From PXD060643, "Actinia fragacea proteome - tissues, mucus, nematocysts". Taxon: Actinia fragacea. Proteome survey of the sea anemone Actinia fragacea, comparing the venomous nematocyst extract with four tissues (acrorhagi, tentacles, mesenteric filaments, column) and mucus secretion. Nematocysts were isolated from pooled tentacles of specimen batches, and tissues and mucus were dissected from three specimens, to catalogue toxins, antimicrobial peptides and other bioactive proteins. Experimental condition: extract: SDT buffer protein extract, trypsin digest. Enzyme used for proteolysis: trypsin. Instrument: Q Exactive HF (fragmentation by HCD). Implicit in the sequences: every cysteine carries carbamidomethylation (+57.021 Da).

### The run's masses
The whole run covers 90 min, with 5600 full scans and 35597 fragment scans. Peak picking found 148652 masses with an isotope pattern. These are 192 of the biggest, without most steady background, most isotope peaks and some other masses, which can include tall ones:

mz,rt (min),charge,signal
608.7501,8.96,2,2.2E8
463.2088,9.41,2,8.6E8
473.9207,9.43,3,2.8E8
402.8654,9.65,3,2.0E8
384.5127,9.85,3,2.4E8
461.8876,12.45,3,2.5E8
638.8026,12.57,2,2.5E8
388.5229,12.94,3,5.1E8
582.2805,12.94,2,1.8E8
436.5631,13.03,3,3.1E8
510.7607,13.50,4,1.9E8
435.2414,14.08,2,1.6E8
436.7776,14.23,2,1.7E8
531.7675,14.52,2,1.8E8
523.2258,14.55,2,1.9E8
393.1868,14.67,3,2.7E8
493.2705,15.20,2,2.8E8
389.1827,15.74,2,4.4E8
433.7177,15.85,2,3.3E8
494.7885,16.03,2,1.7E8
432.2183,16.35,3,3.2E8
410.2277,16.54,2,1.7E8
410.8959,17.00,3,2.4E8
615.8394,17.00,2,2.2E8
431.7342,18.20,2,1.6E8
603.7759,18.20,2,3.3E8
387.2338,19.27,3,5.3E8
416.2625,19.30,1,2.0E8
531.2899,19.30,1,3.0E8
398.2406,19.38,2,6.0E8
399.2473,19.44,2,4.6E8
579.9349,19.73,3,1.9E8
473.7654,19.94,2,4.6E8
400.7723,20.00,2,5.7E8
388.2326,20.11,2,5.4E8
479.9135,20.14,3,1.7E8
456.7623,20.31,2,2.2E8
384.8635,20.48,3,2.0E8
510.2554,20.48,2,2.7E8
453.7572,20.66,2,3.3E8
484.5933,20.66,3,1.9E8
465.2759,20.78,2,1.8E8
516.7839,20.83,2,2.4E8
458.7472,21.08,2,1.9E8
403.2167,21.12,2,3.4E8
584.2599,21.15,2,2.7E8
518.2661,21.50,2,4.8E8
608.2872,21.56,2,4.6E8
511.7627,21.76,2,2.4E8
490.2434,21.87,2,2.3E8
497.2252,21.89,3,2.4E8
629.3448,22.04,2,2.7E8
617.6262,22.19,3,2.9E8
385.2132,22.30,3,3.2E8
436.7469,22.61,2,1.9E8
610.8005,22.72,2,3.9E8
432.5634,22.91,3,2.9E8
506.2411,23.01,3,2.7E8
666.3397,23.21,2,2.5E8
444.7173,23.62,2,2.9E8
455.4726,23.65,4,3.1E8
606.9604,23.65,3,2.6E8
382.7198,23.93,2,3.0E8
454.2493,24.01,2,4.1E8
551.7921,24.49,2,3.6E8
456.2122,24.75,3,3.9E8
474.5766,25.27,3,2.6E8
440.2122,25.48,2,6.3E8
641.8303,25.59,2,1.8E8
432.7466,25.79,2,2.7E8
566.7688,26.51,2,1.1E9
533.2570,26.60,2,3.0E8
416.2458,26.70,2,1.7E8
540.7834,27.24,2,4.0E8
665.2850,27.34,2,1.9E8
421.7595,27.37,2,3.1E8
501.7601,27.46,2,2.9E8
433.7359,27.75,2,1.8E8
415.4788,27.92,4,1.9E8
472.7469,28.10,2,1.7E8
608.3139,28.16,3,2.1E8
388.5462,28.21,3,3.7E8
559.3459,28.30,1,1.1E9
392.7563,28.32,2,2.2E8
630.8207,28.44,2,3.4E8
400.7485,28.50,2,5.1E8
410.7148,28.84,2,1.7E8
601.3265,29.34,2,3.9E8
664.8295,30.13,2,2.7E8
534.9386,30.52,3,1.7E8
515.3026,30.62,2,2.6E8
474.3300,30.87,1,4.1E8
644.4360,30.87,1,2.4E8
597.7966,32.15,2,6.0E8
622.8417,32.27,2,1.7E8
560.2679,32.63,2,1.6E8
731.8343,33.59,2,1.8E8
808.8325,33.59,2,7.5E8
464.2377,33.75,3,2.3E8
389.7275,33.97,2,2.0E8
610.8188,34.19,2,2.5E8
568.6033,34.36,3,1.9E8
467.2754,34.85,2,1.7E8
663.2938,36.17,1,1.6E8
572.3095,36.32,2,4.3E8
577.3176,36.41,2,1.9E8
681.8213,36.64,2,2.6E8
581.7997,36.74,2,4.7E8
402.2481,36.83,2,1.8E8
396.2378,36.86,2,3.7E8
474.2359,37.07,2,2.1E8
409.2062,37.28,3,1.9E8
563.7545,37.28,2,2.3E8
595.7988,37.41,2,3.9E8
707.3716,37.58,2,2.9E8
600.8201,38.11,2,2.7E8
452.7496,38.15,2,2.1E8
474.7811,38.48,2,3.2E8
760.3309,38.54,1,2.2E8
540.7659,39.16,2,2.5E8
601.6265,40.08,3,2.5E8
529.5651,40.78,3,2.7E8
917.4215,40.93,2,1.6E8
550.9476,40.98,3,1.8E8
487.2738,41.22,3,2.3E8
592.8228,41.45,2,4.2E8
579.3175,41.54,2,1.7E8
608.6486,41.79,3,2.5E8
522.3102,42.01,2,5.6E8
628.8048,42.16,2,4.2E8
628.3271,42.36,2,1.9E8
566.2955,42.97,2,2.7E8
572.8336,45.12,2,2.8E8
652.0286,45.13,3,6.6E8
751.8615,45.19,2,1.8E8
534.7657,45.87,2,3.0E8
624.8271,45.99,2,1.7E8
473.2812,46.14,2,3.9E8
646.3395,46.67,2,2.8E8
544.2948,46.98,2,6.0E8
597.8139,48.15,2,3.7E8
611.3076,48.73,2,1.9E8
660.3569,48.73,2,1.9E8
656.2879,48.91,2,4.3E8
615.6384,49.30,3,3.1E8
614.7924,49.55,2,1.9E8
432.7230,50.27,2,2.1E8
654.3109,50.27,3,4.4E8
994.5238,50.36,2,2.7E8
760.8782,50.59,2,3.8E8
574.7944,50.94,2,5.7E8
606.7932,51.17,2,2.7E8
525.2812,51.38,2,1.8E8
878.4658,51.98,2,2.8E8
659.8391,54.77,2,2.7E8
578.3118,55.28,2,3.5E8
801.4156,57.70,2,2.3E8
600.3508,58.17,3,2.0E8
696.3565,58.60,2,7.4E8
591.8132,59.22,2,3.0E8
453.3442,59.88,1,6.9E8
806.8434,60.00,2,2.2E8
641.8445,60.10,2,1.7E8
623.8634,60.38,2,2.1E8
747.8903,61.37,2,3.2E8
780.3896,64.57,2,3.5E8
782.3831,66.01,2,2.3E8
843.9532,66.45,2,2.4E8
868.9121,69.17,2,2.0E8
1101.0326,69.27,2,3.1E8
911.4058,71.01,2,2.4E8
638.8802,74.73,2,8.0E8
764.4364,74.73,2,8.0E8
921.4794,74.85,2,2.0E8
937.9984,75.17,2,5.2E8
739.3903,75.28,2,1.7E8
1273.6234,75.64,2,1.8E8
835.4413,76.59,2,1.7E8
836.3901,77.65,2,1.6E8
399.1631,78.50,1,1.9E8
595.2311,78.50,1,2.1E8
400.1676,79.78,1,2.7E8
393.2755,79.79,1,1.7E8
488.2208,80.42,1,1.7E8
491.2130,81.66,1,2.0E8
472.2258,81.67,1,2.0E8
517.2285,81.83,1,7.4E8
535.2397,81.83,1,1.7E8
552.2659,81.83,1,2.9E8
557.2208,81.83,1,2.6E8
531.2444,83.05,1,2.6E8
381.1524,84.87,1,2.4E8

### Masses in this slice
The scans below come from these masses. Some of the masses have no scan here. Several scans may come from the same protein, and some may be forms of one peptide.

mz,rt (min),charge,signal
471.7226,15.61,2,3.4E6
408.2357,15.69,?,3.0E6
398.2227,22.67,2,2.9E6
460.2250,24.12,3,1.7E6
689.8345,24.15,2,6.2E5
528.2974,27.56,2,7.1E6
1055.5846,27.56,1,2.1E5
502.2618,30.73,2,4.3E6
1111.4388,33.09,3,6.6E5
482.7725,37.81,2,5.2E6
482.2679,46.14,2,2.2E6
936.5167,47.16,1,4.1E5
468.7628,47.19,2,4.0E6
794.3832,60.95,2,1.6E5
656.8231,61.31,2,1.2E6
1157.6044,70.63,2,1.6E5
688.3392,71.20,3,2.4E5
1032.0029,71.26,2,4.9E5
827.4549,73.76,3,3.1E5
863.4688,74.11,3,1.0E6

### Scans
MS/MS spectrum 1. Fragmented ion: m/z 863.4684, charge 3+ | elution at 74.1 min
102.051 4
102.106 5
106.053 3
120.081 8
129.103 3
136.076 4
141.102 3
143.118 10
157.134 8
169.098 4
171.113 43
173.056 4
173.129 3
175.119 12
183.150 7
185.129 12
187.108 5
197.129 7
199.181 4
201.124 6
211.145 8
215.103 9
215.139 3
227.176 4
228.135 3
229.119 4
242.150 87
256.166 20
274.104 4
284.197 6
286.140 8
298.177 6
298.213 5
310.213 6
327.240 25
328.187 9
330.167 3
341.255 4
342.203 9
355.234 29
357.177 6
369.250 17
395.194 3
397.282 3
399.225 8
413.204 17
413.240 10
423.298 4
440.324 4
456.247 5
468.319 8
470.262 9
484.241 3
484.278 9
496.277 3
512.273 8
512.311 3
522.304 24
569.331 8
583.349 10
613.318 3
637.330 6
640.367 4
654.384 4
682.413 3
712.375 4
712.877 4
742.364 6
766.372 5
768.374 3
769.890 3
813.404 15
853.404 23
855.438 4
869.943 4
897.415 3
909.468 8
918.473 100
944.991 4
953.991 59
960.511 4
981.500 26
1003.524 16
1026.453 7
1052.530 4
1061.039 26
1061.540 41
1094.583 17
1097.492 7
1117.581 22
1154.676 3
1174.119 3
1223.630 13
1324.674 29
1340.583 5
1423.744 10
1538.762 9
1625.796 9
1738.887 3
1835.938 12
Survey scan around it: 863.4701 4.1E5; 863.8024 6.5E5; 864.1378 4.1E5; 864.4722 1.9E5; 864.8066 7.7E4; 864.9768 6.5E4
Peptide matches:
  VAALLDVAPLSDVTEIKSEDTFVR: very strong
From: Electron transfer flavoprotein subunit alpha (LOC116297087, A0A6P8HXJ6, Actinia tenebrosa)
Ions assigned: 120.081 immonium F; 141.102 internal AP-CO; 143.118 a2; 157.134 internal AL-CO; 169.098 internal AP; 171.113 b2; 173.129 internal LS-CO; 175.119 y1; 183.150 internal PL-CO; 185.129 internal AL; 187.108 internal DV-CO; 199.181 internal LL-CO; 201.124 internal LS; 211.145 internal PL; 215.103 internal DV; 227.176 internal LL; 229.119 internal LD; 242.150 b3; 256.166 internal AAL; 286.140 internal DVA; 298.177 internal PLS; 298.213 internal ALL; 327.240 a4; 328.187 internal LDV; 330.167 internal VTE; 342.203 internal LLD; 355.234 b4; 369.250 internal AALL; 399.225 internal LDVA; 413.204 internal PLSD; 413.240 internal ALLD; 440.324 a5; 468.319 b5; 512.273 internal PLSDV; 522.304 y4; 583.349 b6; 613.318 internal PLSDVT; 637.330 y5; 682.413 b7; 712.375 y12^2+; 712.877 y12^2+ 13C; 766.372 y6; 769.890 y13^2+; 813.404 y14^2+; 853.404 y7; 869.943 y15^2+; 909.468 y16-H2O^2+; 918.473 y16^2+; 944.991 y17-H2O^2+; 953.991 y17^2+; 981.500 y8; 1003.524 y18^2+; 1052.530 y19-NH3^2+; 1061.039 y19^2+; 1061.540 y19^2+ 13C; 1094.583 y9; 1117.581 y20^2+; 1174.119 y21^2+; 1223.630 y10; 1324.674 y11; 1423.744 y12; 1538.762 y13; 1625.796 y14; 1738.887 y15; 1835.938 y16

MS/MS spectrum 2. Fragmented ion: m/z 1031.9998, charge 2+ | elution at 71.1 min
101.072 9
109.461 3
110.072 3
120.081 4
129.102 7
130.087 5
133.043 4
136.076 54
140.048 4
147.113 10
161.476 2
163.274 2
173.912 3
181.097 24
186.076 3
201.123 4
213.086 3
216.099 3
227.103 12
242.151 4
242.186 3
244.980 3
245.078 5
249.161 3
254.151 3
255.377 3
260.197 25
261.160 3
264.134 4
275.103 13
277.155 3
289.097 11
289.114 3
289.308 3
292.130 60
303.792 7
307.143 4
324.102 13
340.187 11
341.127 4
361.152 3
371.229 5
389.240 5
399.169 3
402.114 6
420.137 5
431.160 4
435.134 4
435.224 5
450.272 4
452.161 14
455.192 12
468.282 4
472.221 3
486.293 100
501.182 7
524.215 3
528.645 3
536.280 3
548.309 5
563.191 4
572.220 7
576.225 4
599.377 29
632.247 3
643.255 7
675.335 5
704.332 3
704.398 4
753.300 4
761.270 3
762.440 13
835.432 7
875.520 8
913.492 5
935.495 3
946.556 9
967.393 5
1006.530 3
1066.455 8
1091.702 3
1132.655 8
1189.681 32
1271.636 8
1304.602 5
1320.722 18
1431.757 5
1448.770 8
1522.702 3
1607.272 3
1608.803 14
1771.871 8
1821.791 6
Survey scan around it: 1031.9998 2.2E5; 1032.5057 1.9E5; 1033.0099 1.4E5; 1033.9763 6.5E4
Peptide matches:
  YQYCQMGVSALYLPEIK: strong
From: Integrin alpha-6-like isoform X1 (LOC116297962, A0A6P8IBG7, Actinia tenebrosa)
Ions assigned: 101.072 immonium Q; 129.102 y1-H2O; 130.087 y1-NH3; 133.043 immonium C(cam); 136.076 immonium Y; 147.113 y1; 227.103 internal PE; 242.186 y2-H2O; 249.161 internal LY-CO; 260.197 y2; 264.134 a2; 275.103 b2-NH3; 277.155 internal LY; 289.097 internal CQ; 292.130 b2; 324.102 internal YC; 340.187 internal LPE; 371.229 y3-H2O; 389.240 y3; 420.137 internal CQM; 435.224 internal SALY; 452.161 internal QYC; 455.192 b3; 468.282 y4-H2O; 486.293 y4; 599.377 y5; 762.440 y6; 875.520 y7; 946.556 y8; 1132.655 y10; 1189.681 y11; 1320.722 y12; 1431.757 y13-NH3; 1448.770 y13; 1608.803 y14; 1771.871 y15

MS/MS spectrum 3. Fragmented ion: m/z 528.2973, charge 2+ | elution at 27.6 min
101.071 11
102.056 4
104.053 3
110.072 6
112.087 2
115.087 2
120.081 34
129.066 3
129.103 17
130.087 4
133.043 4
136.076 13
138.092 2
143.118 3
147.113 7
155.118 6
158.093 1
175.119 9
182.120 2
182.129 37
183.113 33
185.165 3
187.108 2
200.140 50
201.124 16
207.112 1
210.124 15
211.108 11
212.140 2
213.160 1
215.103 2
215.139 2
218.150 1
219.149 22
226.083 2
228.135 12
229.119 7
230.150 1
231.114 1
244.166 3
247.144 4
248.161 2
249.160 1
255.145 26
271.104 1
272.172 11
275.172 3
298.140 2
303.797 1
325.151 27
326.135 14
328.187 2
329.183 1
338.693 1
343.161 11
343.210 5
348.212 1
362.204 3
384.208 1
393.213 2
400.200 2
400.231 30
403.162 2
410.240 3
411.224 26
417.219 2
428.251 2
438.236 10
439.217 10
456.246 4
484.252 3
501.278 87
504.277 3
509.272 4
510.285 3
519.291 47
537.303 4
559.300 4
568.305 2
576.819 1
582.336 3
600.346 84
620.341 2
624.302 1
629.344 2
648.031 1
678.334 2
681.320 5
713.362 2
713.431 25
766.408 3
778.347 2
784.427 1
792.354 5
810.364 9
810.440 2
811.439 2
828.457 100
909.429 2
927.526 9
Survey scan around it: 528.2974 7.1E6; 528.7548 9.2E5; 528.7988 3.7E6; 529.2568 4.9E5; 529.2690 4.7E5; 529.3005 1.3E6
Peptide matches:
  QVDIVTGAPR: very strong
From: Integrin alpha-6-like isoform X1 (LOC116297962, A0A6P8IBG7, Actinia tenebrosa)
Ions assigned: 101.071 a1; 112.087 immonium R-NH3; 129.066 internal GA; 158.093 y1-NH3; 175.119 y1; 183.113 internal VT-H2O; 185.165 internal IV-CO; 187.108 internal VD-CO; 200.140 a2; 201.124 internal VT; 210.124 b2-H2O; 211.108 b2-NH3; 213.160 internal IV; 215.103 internal VD; 228.135 b2; 229.119 internal DI; 255.145 y2-NH3; 272.172 y2; 325.151 b3-H2O; 326.135 b3-NH3; 328.187 internal VDI; 329.183 internal VTGA; 343.161 b3; 343.210 y3; 348.212 y7-H2O^2+; 400.231 y4; 428.251 a4; 438.236 b4-H2O; 439.217 b4-NH3; 456.246 b4; 484.252 y5-NH3; 501.278 y5; 519.291 parent-H2O^2+; 537.303 b5-H2O; 582.336 y6-H2O; 600.346 y6; 713.431 y7; 766.408 b8-H2O; 784.427 b8; 810.440 y8-H2O; 811.439 y8-NH3; 828.457 y8; 927.526 y9
Probably mixed in: FVEGDFNTK, 2+, precursor 528.76. Ions: 147.113 y1; 247.144 b2; 248.161 y2; 362.204 y3; 509.272 y4; 624.302 y5; 681.320 y6; 810.364 y7; 909.429 y8

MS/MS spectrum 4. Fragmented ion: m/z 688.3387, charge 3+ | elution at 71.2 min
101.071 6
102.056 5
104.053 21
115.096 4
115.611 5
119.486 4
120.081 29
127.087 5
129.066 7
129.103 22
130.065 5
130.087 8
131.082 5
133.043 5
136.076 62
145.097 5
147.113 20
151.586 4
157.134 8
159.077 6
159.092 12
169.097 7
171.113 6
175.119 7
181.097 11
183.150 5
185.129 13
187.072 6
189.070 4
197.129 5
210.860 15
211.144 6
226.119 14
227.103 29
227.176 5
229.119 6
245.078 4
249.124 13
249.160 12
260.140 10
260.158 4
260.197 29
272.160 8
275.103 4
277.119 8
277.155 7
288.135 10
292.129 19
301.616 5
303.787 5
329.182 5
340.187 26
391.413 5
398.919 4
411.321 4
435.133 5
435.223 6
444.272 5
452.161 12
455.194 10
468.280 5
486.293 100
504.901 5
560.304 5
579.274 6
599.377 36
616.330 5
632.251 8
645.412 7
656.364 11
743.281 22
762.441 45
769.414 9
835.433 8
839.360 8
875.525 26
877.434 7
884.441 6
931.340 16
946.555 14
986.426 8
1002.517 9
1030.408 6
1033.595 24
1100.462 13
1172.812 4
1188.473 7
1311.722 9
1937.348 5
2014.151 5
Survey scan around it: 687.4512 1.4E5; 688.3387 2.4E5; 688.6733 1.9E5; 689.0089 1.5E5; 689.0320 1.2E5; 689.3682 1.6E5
The same neutral mass as scan 2, in a different charge state and at about the same time. The peaks in common include scan 2's b3, y1, y2, y4, y5, y6, y7 and y8.
Peptide matches:
  YQYCQMGVSALYLPEIK: very strong
From: Integrin alpha-6-like isoform X1 (LOC116297962, A0A6P8IBG7, Actinia tenebrosa)
Ions assigned: 101.071 immonium Q; 102.056 immonium E; 104.053 immonium M; 129.103 y1-H2O; 130.087 y1-NH3; 131.082 internal SA-CO; 133.043 immonium C(cam); 136.076 immonium Y; 147.113 y1; 157.134 internal AL-CO; 159.077 internal SA; 183.150 internal LP-CO; 185.129 internal AL; 189.070 internal MG; 211.144 internal LP; 227.103 internal PE; 249.160 internal LY-CO; 260.197 y2; 272.160 internal SAL; 275.103 b2-NH3; 277.155 internal LY; 292.129 b2; 340.187 internal LPE; 435.223 internal SALY; 452.161 internal QYC; 455.194 b3; 468.280 y4-H2O; 486.293 y4; 599.377 y5; 743.281 b5; 762.441 y6; 875.525 y7; 877.434 y15-H2O^2+; 931.340 b7; 946.555 y8; 1030.408 b8; 1033.595 y9; 1188.473 b10

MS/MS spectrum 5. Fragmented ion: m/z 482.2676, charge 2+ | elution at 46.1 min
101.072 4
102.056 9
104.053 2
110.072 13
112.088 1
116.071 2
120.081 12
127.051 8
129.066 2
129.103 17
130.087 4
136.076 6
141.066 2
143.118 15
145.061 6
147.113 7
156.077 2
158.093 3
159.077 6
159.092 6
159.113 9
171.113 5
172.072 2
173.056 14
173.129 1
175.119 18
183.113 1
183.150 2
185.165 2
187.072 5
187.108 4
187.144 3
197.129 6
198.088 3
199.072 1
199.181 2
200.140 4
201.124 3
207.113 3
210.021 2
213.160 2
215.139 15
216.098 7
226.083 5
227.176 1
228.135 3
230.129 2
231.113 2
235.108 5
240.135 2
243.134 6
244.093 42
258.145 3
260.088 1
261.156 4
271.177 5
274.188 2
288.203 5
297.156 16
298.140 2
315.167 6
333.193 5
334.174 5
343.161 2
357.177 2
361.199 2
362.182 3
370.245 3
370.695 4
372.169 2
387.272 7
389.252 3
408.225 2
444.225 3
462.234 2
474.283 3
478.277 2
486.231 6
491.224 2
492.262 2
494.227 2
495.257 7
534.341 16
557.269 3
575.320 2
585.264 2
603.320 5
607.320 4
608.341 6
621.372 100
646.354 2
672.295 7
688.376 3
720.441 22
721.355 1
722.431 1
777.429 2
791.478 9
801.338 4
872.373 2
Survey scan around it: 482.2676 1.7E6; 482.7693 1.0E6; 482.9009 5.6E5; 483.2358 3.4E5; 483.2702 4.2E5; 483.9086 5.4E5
Peptide matches:
  GDAVSFVLR: very strong
From: Integrin alpha-6-like isoform X1 (LOC116297962, A0A6P8IBG7, Actinia tenebrosa)
Ions assigned: 112.088 immonium R-NH3; 120.081 immonium F; 143.118 internal AV-CO; 145.061 a2; 158.093 y1-NH3; 159.077 internal DA-CO; 159.113 internal VS-CO; 171.113 internal AV; 173.056 b2; 175.119 y1; 185.165 internal VL-CO; 187.072 internal DA; 187.108 internal VS; 207.113 internal SF-CO; 213.160 internal VL; 216.098 a3; 226.083 b3-H2O; 235.108 internal SF; 240.135 internal AVS-H2O; 244.093 b3; 258.145 internal AVS; 271.177 y2-NH3; 288.203 y2; 315.167 a4; 334.174 internal VSF; 343.161 b4; 370.245 y3-NH3; 387.272 y3; 534.341 y4; 621.372 y5; 720.441 y6; 791.478 y7
Probably mixed in: DRVDADEALEWK, 3+, precursor 482.90. Ions: 147.113 y1; 333.193 y2; 462.234 y3; 486.231 b4; 557.269 b5; 575.320 y4; 646.354 y5; 672.295 b6; 801.338 b7; 872.373 b8

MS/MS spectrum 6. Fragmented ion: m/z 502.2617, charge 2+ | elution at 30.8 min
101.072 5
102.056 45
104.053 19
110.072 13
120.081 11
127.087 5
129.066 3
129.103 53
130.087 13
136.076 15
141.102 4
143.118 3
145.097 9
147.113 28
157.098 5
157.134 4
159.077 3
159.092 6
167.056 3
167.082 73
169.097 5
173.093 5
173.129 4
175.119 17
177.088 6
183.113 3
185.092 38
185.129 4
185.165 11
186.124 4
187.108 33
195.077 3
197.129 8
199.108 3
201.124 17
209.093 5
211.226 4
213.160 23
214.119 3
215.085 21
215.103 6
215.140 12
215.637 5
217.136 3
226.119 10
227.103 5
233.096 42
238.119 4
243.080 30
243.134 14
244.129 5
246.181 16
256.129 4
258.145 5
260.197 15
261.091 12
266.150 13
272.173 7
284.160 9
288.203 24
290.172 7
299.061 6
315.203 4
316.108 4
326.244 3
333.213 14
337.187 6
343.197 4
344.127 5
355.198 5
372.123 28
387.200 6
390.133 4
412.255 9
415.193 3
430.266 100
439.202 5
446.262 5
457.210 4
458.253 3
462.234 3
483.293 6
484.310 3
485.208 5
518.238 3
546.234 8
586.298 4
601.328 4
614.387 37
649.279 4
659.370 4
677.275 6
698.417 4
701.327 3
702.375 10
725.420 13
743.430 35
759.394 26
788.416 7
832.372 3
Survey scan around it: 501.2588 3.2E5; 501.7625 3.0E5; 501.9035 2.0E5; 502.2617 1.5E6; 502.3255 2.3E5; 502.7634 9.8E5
Peptide matches:
  EMELAPSVK: very strong
From: Integrin alpha-6-like isoform X1 (LOC116297962, A0A6P8IBG7, Actinia tenebrosa)
Ions assigned: 102.056 a1; 104.053 immonium M; 129.103 y1-H2O; 130.087 y1-NH3; 147.113 y1; 215.637 y4^2+; 233.096 a2; 238.119 internal APS-H2O; 243.080 b2-H2O; 246.181 y2; 256.129 internal APS; 261.091 b2; 266.150 internal PSV-H2O; 284.160 internal PSV; 315.203 y3-H2O; 333.213 y3; 355.198 internal APSV; 372.123 b3-H2O; 390.133 b3; 412.255 y4-H2O; 430.266 y4; 483.293 y5-H2O; 485.208 b4-H2O; 614.387 y6; 725.420 y7-H2O; 743.430 y7

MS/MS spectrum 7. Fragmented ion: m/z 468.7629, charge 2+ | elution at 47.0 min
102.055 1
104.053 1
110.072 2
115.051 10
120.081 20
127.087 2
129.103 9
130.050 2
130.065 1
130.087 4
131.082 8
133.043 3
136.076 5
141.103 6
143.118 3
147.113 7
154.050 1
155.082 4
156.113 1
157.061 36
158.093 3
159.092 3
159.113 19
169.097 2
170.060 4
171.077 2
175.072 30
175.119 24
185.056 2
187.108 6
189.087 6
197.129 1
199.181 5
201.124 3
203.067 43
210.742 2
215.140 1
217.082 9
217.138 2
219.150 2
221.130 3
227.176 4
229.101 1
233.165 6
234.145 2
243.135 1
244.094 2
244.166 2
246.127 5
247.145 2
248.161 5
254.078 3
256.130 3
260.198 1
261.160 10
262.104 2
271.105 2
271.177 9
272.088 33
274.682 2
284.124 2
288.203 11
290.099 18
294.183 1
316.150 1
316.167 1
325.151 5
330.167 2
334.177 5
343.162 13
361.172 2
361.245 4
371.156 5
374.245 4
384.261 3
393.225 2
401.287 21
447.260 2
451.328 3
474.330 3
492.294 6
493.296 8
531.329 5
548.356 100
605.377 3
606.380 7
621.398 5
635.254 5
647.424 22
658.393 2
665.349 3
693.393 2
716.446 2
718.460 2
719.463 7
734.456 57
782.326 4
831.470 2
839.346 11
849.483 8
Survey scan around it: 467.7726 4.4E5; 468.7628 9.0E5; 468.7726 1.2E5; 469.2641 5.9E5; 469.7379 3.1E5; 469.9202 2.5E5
Peptide matches:
  SDSVFLLR: very strong
From: Integrin alpha-6-like isoform X1 (LOC116297962, A0A6P8IBG7, Actinia tenebrosa)
Ions assigned: 120.081 immonium F; 158.093 y1-NH3; 159.113 internal SV-CO; 169.097 internal SV-H2O; 175.072 a2; 175.119 y1; 185.056 b2-H2O; 187.108 internal SV; 199.181 internal LL-CO; 203.067 b2; 219.150 internal VF-CO; 227.176 internal LL; 233.165 internal FL-CO; 247.145 internal VF; 261.160 internal FL; 262.104 a3; 271.177 y2-NH3; 272.088 b3-H2O; 274.682 y4^2+; 288.203 y2; 290.099 b3; 316.167 internal SVF-H2O; 334.177 internal SVF; 371.156 b4-H2O; 374.245 internal FLL; 384.261 y3-NH3; 401.287 y3; 447.260 internal SVFL; 531.329 y4-NH3; 548.356 y4; 647.424 y5; 716.446 y6-H2O; 734.456 y6; 831.470 y7-H2O; 849.483 y7

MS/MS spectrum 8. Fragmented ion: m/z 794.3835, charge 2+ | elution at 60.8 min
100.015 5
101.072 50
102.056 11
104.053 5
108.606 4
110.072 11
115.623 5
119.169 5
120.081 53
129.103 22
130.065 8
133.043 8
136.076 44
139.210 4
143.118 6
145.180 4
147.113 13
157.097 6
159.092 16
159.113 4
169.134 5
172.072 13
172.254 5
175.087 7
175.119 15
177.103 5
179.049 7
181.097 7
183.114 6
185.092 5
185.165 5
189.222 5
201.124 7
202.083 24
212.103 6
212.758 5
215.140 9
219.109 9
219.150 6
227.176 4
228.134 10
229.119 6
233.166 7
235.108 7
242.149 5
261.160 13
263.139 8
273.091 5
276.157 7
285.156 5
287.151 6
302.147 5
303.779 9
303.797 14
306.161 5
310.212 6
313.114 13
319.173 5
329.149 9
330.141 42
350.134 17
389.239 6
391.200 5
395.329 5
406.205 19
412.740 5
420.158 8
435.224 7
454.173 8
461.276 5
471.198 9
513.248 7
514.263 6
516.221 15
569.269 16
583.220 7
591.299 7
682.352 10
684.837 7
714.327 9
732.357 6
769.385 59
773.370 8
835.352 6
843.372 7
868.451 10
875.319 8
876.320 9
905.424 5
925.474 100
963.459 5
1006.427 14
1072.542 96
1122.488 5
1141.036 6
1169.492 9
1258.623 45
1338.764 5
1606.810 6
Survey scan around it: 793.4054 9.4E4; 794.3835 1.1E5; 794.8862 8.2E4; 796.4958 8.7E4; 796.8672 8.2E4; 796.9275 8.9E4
Peptide matches:
  SNQWFGVSLYSSGR: very strong
From: Integrin alpha-6-like isoform X1 (LOC116297962, A0A6P8IBG7, Actinia tenebrosa)
Ions assigned: 101.072 immonium Q; 120.081 immonium F; 129.103 internal GV-CO; 136.076 immonium Y; 157.097 internal GV; 159.092 immonium W; 175.119 y1; 183.114 internal SL-H2O; 201.124 internal SL; 202.083 b2; 302.147 a3; 313.114 b3-NH3; 319.173 y3; 330.141 b3; 391.200 internal FGVS; 406.205 y4; 516.221 b4; 569.269 y5; 682.352 y6; 684.837 y12-H2O^2+; 769.385 y7; 868.451 y8; 925.474 y9; 1072.542 y10; 1258.623 y11

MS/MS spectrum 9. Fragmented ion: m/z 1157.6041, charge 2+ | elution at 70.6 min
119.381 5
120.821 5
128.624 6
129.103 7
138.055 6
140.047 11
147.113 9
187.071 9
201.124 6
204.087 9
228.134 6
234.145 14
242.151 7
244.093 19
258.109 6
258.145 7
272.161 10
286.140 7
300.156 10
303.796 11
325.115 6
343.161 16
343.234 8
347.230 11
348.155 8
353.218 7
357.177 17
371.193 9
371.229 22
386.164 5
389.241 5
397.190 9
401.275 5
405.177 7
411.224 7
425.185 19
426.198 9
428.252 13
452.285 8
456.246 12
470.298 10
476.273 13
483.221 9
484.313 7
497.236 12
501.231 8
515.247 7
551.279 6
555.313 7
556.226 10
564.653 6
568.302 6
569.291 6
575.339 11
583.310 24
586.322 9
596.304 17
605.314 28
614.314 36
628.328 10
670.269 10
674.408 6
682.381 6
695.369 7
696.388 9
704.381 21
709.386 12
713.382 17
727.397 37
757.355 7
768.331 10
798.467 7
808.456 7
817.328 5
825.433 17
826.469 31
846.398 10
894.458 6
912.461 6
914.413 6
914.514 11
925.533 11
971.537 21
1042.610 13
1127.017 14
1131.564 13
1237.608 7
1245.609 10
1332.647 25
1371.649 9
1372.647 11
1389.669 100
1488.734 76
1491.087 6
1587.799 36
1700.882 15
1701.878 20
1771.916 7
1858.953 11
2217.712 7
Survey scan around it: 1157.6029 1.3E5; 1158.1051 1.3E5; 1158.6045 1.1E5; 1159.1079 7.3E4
Peptide matches:
  LGGEVSALVVGSNCGPIVEELSK: very strong
From: Electron transfer flavoprotein subunit alpha (LOC116297087, A0A6P8HXJ6, Actinia tenebrosa)
Ions assigned: 129.103 y1-H2O; 147.113 y1; 187.071 internal GE; 201.124 internal LS; 228.134 b3; 234.145 y2; 244.093 internal GGE; 258.145 internal VSA; 272.161 internal SAL; 286.140 internal GEV; 343.161 internal GGEV; 347.230 y3; 357.177 b4; 371.229 internal VSAL; 428.252 a5; 456.246 b5; 476.273 y4; 586.322 a7; 596.304 b7-H2O; 605.314 y5; 614.314 b7; 704.381 y6; 709.386 b8-H2O; 727.397 b8; 798.467 a9; 808.456 b9-H2O; 826.469 b9; 914.514 y8; 925.533 b10; 971.537 y9; 1131.564 y10; 1245.609 y11; 1332.647 y12; 1371.649 y13-H2O; 1372.647 y13-NH3; 1389.669 y13; 1488.734 y14; 1587.799 y15; 1700.882 y16; 1701.878 y16 13C; 1771.916 y17; 1858.953 y18

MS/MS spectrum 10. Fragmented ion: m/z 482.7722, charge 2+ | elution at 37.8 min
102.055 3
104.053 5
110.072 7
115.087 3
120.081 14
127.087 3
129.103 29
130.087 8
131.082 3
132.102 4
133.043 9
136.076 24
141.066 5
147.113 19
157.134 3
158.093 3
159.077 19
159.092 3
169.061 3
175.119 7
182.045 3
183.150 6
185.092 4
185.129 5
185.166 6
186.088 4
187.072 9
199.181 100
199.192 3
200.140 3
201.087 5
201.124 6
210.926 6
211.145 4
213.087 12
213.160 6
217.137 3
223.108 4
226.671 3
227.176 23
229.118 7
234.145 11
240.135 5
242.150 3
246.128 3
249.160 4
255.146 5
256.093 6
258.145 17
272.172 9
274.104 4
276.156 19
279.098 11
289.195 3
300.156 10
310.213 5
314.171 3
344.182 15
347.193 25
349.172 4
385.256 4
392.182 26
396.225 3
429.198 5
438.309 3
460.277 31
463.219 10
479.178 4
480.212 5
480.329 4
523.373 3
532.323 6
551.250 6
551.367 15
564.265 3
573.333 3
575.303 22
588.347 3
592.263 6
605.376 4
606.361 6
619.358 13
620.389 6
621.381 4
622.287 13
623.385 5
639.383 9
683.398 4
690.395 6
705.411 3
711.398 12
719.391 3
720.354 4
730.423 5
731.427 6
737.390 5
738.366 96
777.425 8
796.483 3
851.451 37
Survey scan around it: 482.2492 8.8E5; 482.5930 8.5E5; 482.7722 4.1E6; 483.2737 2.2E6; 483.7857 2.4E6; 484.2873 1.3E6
Peptide matches:
  ILYDLAEK: very strong
From: Electron transfer flavoprotein subunit alpha (LOC116297087, A0A6P8HXJ6, Actinia tenebrosa)
Ions assigned: 102.055 immonium E; 129.103 y1-H2O; 130.087 y1-NH3; 136.076 immonium Y; 147.113 y1; 157.134 internal LA-CO; 185.129 internal LA; 199.181 a2; 201.087 internal AE; 201.124 internal DL-CO; 227.176 b2; 229.118 internal DL; 258.145 y2-H2O; 276.156 y2; 279.098 internal YD; 300.156 internal DLA; 314.171 internal LAE; 347.193 y3; 392.182 internal LYD; 429.198 internal DLAE; 460.277 y4; 463.219 internal YDLA; 575.303 y5; 720.354 y6-H2O; 738.366 y6; 851.451 y7

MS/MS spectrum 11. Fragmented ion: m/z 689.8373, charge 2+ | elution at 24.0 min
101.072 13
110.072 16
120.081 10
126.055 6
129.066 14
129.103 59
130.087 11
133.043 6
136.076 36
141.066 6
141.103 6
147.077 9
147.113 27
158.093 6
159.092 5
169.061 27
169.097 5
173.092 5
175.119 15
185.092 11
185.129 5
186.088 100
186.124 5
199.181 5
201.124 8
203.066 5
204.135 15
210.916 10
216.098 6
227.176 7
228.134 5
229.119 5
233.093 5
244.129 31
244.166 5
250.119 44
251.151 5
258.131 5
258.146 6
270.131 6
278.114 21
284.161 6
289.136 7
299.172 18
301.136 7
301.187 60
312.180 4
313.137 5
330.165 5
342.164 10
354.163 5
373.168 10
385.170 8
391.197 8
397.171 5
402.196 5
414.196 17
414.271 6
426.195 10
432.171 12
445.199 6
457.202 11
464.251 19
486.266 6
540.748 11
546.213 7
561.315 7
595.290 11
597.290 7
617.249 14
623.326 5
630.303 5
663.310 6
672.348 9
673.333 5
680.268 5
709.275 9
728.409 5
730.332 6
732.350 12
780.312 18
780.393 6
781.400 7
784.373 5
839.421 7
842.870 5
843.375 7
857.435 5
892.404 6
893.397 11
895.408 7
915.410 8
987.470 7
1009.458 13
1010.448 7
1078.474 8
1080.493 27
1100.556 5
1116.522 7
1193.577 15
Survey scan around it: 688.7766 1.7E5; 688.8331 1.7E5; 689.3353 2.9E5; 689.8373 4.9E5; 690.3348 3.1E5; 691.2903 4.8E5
Peptide matches:
  GQIANYHMYPGK: very strong
From: Integrin alpha-6-like isoform X1 (LOC116297962, A0A6P8IBG7, Actinia tenebrosa)
Ions assigned: 101.072 immonium Q; 110.072 immonium H; 129.103 y1-H2O; 130.087 y1-NH3; 136.076 immonium Y; 147.113 y1; 158.093 a2; 169.061 b2-NH3; 185.129 internal IA; 186.088 b2; 186.124 y2-H2O; 204.135 y2; 250.119 internal NY-CO; 278.114 internal NY; 284.161 y3-NH3; 299.172 b3; 301.187 y3; 432.171 internal YHM; 464.251 y4; 540.748 y9^2+; 546.213 internal NYHM; 595.290 y5; 597.290 y10^2+; 732.350 y6; 784.373 b7; 895.408 y7; 915.410 b8; 1009.458 y8; 1078.474 b9; 1080.493 y9; 1193.577 y10

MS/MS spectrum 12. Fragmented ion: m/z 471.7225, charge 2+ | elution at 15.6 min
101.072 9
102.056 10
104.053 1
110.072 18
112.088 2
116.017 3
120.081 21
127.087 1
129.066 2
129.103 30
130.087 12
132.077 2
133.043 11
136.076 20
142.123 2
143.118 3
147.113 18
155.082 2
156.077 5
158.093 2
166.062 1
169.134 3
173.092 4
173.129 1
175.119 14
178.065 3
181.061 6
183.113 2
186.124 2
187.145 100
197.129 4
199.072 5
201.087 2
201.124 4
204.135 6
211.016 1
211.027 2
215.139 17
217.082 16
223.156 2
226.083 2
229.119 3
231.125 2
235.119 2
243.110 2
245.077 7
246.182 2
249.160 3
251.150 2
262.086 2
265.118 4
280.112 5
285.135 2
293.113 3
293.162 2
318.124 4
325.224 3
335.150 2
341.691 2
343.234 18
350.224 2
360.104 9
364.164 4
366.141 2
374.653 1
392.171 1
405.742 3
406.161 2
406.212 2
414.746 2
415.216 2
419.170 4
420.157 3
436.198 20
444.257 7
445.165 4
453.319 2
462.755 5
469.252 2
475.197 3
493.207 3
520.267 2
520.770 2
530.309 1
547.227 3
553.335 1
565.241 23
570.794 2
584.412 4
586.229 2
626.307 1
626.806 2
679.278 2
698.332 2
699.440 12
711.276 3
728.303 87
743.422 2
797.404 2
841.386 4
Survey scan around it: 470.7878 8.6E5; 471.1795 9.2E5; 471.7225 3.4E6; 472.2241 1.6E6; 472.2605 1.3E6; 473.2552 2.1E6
Peptide matches:
  TLYETCR: very strong
From: Integrin alpha-6-like isoform X1 (LOC116297962, A0A6P8IBG7, Actinia tenebrosa)
Ions assigned: 102.056 immonium E; 112.088 immonium R-NH3; 133.043 immonium C(cam); 136.076 immonium Y; 158.093 y1-NH3; 175.119 y1; 187.145 a2; 197.129 b2-H2O; 215.139 b2; 262.086 internal TC; 265.118 internal YE-CO; 293.113 internal YE; 318.124 y2-NH3; 335.150 y2; 419.170 y3-NH3; 436.198 y3; 547.227 y4-H2O; 565.241 y4; 711.276 y5-NH3; 728.303 y5; 841.386 y6

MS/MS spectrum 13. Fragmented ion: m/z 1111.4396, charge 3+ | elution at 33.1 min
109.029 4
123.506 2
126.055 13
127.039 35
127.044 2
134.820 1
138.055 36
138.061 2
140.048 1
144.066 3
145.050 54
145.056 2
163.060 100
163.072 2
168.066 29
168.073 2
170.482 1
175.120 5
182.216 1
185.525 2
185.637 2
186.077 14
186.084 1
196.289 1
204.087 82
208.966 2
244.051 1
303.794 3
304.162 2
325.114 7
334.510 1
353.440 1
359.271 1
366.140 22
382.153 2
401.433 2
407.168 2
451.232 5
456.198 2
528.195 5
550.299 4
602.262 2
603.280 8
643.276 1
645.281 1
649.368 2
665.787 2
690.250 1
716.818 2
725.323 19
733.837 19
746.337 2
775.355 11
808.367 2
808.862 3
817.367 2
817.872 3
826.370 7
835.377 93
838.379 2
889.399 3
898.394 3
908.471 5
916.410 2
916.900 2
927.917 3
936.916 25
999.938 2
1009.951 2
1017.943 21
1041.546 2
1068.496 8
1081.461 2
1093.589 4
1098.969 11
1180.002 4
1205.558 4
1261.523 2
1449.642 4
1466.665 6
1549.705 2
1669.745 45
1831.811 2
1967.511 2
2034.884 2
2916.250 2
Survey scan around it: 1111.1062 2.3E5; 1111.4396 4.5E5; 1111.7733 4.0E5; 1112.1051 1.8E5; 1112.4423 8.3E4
Peptide matches:
  FN(+1864.63)HCGMAVVFER selected as M+1: strong
From: Integrin alpha-6-like isoform X1 (LOC116297962, A0A6P8IBG7, Actinia tenebrosa)
Ions assigned: 138.055 ox HexNAc fragment; 144.066 ox HexNAc fragment; 168.066 ox HexNAc-2H2O; 175.120 y1; 186.077 ox HexNAc-H2O; 204.087 ox HexNAc; 304.162 y2; 366.140 ox HexHexNAc; 382.153 b3-NH3; 451.232 y3; 528.195 ox Hex2HexNAc; 550.299 y4; 603.280 y10^2+; 649.368 y5; 733.837 Y0^2+; 835.377 Y1^2+; 908.471 y8; 936.916 Y2^2+; 1017.943 Y3^2+; 1068.496 y9; 1098.969 Y4^2+; 1180.002 Y5^2+; 1205.558 y10; 1466.665 Y0; 1669.745 Y1; 2034.884 Y3

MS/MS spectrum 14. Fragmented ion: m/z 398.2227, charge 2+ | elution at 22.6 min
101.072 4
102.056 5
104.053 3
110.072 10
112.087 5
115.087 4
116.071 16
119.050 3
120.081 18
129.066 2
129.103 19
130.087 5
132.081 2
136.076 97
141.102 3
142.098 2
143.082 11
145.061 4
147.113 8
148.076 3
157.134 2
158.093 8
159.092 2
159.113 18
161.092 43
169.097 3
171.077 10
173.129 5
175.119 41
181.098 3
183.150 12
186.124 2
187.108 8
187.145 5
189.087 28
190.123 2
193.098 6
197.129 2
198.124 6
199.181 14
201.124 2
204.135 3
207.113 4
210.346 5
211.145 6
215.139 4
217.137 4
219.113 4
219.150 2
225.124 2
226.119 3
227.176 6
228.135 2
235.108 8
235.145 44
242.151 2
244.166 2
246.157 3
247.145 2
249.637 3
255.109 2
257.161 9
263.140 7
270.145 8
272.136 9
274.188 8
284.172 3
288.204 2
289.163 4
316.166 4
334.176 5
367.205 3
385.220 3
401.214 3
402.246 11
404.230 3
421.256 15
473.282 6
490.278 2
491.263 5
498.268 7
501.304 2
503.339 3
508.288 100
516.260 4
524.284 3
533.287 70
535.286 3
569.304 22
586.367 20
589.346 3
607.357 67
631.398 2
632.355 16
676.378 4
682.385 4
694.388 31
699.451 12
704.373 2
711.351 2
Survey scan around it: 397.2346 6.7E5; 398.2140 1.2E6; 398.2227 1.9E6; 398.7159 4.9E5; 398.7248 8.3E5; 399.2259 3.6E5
Peptide matches:
  TSVSFVR: very strong
From: Integrin alpha-6-like isoform X1 (LOC116297962, A0A6P8IBG7, Actinia tenebrosa)
Ions assigned: 112.087 immonium R-NH3; 120.081 immonium F; 158.093 y1-NH3; 161.092 a2; 171.077 b2-H2O; 175.119 y1; 189.087 b2; 257.161 y2-NH3; 270.145 b3-H2O; 274.188 y2; 316.166 internal VSF-H2O; 334.176 internal VSF; 404.230 y3-NH3; 421.256 y3; 490.278 y4-H2O; 491.263 y4-NH3; 508.288 y4; 589.346 y5-H2O; 607.357 y5; 676.378 y6-H2O; 694.388 y6

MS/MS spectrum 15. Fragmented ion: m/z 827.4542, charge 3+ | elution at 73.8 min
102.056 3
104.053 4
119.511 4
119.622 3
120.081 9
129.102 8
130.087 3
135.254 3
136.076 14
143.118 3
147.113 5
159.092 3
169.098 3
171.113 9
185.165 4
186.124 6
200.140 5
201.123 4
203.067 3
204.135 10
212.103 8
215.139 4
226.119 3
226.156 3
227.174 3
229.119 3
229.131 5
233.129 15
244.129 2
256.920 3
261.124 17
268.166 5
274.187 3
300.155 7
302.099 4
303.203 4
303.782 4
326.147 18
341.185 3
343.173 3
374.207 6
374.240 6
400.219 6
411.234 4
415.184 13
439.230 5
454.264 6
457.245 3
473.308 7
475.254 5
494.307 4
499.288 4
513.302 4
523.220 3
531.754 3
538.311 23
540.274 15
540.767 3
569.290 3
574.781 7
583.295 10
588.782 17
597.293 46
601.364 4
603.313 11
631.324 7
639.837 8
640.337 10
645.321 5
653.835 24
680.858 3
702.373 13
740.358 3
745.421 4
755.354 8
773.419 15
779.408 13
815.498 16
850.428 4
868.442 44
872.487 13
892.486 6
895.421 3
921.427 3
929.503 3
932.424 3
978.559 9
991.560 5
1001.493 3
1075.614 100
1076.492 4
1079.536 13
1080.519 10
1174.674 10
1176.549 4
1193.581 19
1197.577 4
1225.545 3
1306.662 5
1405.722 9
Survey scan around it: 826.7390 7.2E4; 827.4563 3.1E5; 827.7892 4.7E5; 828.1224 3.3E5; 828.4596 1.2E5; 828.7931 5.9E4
Peptide matches:
  IGEDPKDIPNNLVPYITQVAVGK: very strong
From: UDP-glucose 4-epimerase (LOC116288782, A0A6P8H534, Actinia tenebrosa)
Ions assigned: 102.056 immonium E; 129.102 y1-H2O; 130.087 y1-NH3; 136.076 immonium Y; 143.118 a2; 147.113 y1; 171.113 b2; 186.124 y2-H2O; 201.123 internal DI-CO; 204.135 y2; 212.103 internal PN; 215.139 internal IT; 226.156 internal PK; 229.119 internal DI; 233.129 internal PY-CO; 244.129 internal KD; 261.124 internal PY; 300.155 b3; 302.099 internal GED; 303.203 y3; 326.147 internal PNN; 341.185 internal DPK; 374.207 internal PYI; 374.240 y4; 400.219 internal TQVA; 415.184 b4; 439.230 internal IPNN; 454.264 internal PKDI; 473.308 y5; 475.254 internal PYIT; 531.754 b10-NH3^2+; 538.311 y10^2+; 540.274 b10^2+; 588.782 b11-NH3^2+; 597.293 b11^2+; 601.364 y6; 603.313 internal PYITQ; 645.321 b12-NH3^2+; 653.835 b12^2+; 755.354 b7; 815.498 y8; 850.428 b8-H2O; 868.442 b8; 978.559 y9; 1075.614 y10; 1079.536 b10; 1174.674 y11; 1176.549 b11-NH3; 1193.581 b11; 1306.662 b12; 1405.722 b13

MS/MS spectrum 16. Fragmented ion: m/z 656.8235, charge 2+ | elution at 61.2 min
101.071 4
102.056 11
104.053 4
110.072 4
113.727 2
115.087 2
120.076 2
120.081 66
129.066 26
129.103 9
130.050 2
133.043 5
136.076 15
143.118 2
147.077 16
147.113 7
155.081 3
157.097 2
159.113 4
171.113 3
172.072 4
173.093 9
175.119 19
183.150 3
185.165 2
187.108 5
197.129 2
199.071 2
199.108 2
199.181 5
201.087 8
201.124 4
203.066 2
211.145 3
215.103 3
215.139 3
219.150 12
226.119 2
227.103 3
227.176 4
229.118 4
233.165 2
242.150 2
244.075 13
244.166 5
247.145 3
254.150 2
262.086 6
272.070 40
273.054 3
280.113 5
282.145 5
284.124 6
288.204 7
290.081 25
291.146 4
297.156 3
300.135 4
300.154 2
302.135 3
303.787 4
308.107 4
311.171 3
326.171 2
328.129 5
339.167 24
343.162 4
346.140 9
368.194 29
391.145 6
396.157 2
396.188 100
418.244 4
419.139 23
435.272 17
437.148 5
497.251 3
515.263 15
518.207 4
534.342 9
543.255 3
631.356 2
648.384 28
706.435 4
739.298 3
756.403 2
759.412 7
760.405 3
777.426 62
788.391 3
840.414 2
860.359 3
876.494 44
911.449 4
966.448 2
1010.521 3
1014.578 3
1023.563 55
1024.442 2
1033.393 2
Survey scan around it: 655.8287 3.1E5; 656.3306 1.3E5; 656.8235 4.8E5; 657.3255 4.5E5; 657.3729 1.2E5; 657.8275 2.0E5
Peptide matches:
  ECFVENVFLR: very strong
From: Integrin alpha-6-like isoform X1 (LOC116297962, A0A6P8IBG7, Actinia tenebrosa)
Ions assigned: 102.056 a1; 120.081 immonium F; 133.043 immonium C(cam); 175.119 y1; 201.124 internal VE-CO; 219.150 internal FV-CO; 229.118 internal VE; 247.145 internal FV; 262.086 a2; 272.070 b2-H2O; 280.113 internal CF-CO; 288.204 y2; 290.081 b2; 308.107 internal CF; 343.162 internal VEN; 418.244 y3-NH3; 419.139 b3-H2O; 435.272 y3; 437.148 b3; 518.207 b4-H2O; 534.342 y4; 631.356 y5-NH3; 648.384 y5; 759.412 y6-H2O; 760.405 y6-NH3; 777.426 y6; 860.359 b7-H2O; 876.494 y7; 1023.563 y8

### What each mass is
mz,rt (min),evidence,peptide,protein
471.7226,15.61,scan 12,TLYETCR,Integrin alpha-6-like isoform X1 (A0A6P8IBG7)
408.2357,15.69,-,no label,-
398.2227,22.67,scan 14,TSVSFVR,Integrin alpha-6-like isoform X1 (A0A6P8IBG7)
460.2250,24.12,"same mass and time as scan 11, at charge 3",GQIANYHMYPGK,Integrin alpha-6-like isoform X1 (A0A6P8IBG7)
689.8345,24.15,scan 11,GQIANYHMYPGK,Integrin alpha-6-like isoform X1 (A0A6P8IBG7)
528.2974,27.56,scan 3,QVDIVTGAPR,Integrin alpha-6-like isoform X1 (A0A6P8IBG7)
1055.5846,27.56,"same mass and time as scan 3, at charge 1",QVDIVTGAPR,Integrin alpha-6-like isoform X1 (A0A6P8IBG7)
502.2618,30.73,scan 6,EMELAPSVK,Integrin alpha-6-like isoform X1 (A0A6P8IBG7)
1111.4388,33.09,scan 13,FN(+1864.63)HCGMAVVFER selected as M+1,Integrin alpha-6-like isoform X1 (A0A6P8IBG7)
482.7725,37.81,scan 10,ILYDLAEK,Electron transfer flavoprotein subunit alpha (A0A6P8HXJ6)
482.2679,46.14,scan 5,GDAVSFVLR,Integrin alpha-6-like isoform X1 (A0A6P8IBG7)
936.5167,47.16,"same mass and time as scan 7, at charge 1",SDSVFLLR,Integrin alpha-6-like isoform X1 (A0A6P8IBG7)
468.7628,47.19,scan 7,SDSVFLLR,Integrin alpha-6-like isoform X1 (A0A6P8IBG7)
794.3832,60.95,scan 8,SNQWFGVSLYSSGR,Integrin alpha-6-like isoform X1 (A0A6P8IBG7)
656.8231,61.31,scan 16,ECFVENVFLR,Integrin alpha-6-like isoform X1 (A0A6P8IBG7)
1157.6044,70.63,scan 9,LGGEVSALVVGSNCGPIVEELSK,Electron transfer flavoprotein subunit alpha (A0A6P8HXJ6)
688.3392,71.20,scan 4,YQYCQMGVSALYLPEIK,Integrin alpha-6-like isoform X1 (A0A6P8IBG7)
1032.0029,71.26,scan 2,YQYCQMGVSALYLPEIK,Integrin alpha-6-like isoform X1 (A0A6P8IBG7)
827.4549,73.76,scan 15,IGEDPKDIPNNLVPYITQVAVGK,UDP-glucose 4-epimerase (A0A6P8H534)
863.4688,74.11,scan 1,VAALLDVAPLSDVTEIKSEDTFVR,Electron transfer flavoprotein subunit alpha (A0A6P8HXJ6)

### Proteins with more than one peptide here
- Scans 1, 9 and 10: 3 peptides of Electron transfer flavoprotein subunit alpha (LOC116297087, A0A6P8HXJ6, Actinia tenebrosa). These scans cover residues 55-77, 131-154 and 242-249 of its 339 residues.
- Scans 2, 3, 4, 5, 6, 7, 8, 11, 12, 13, 14 and 16: 11 peptides of Integrin alpha-6-like isoform X1 (LOC116297962, A0A6P8IBG7, Actinia tenebrosa). These scans cover residues 129-142, 157-168, 183-189, 211-227, 280-301, 379-387, 479-486, 592-601, 974-982 and 1009-1015 of its 1100 residues.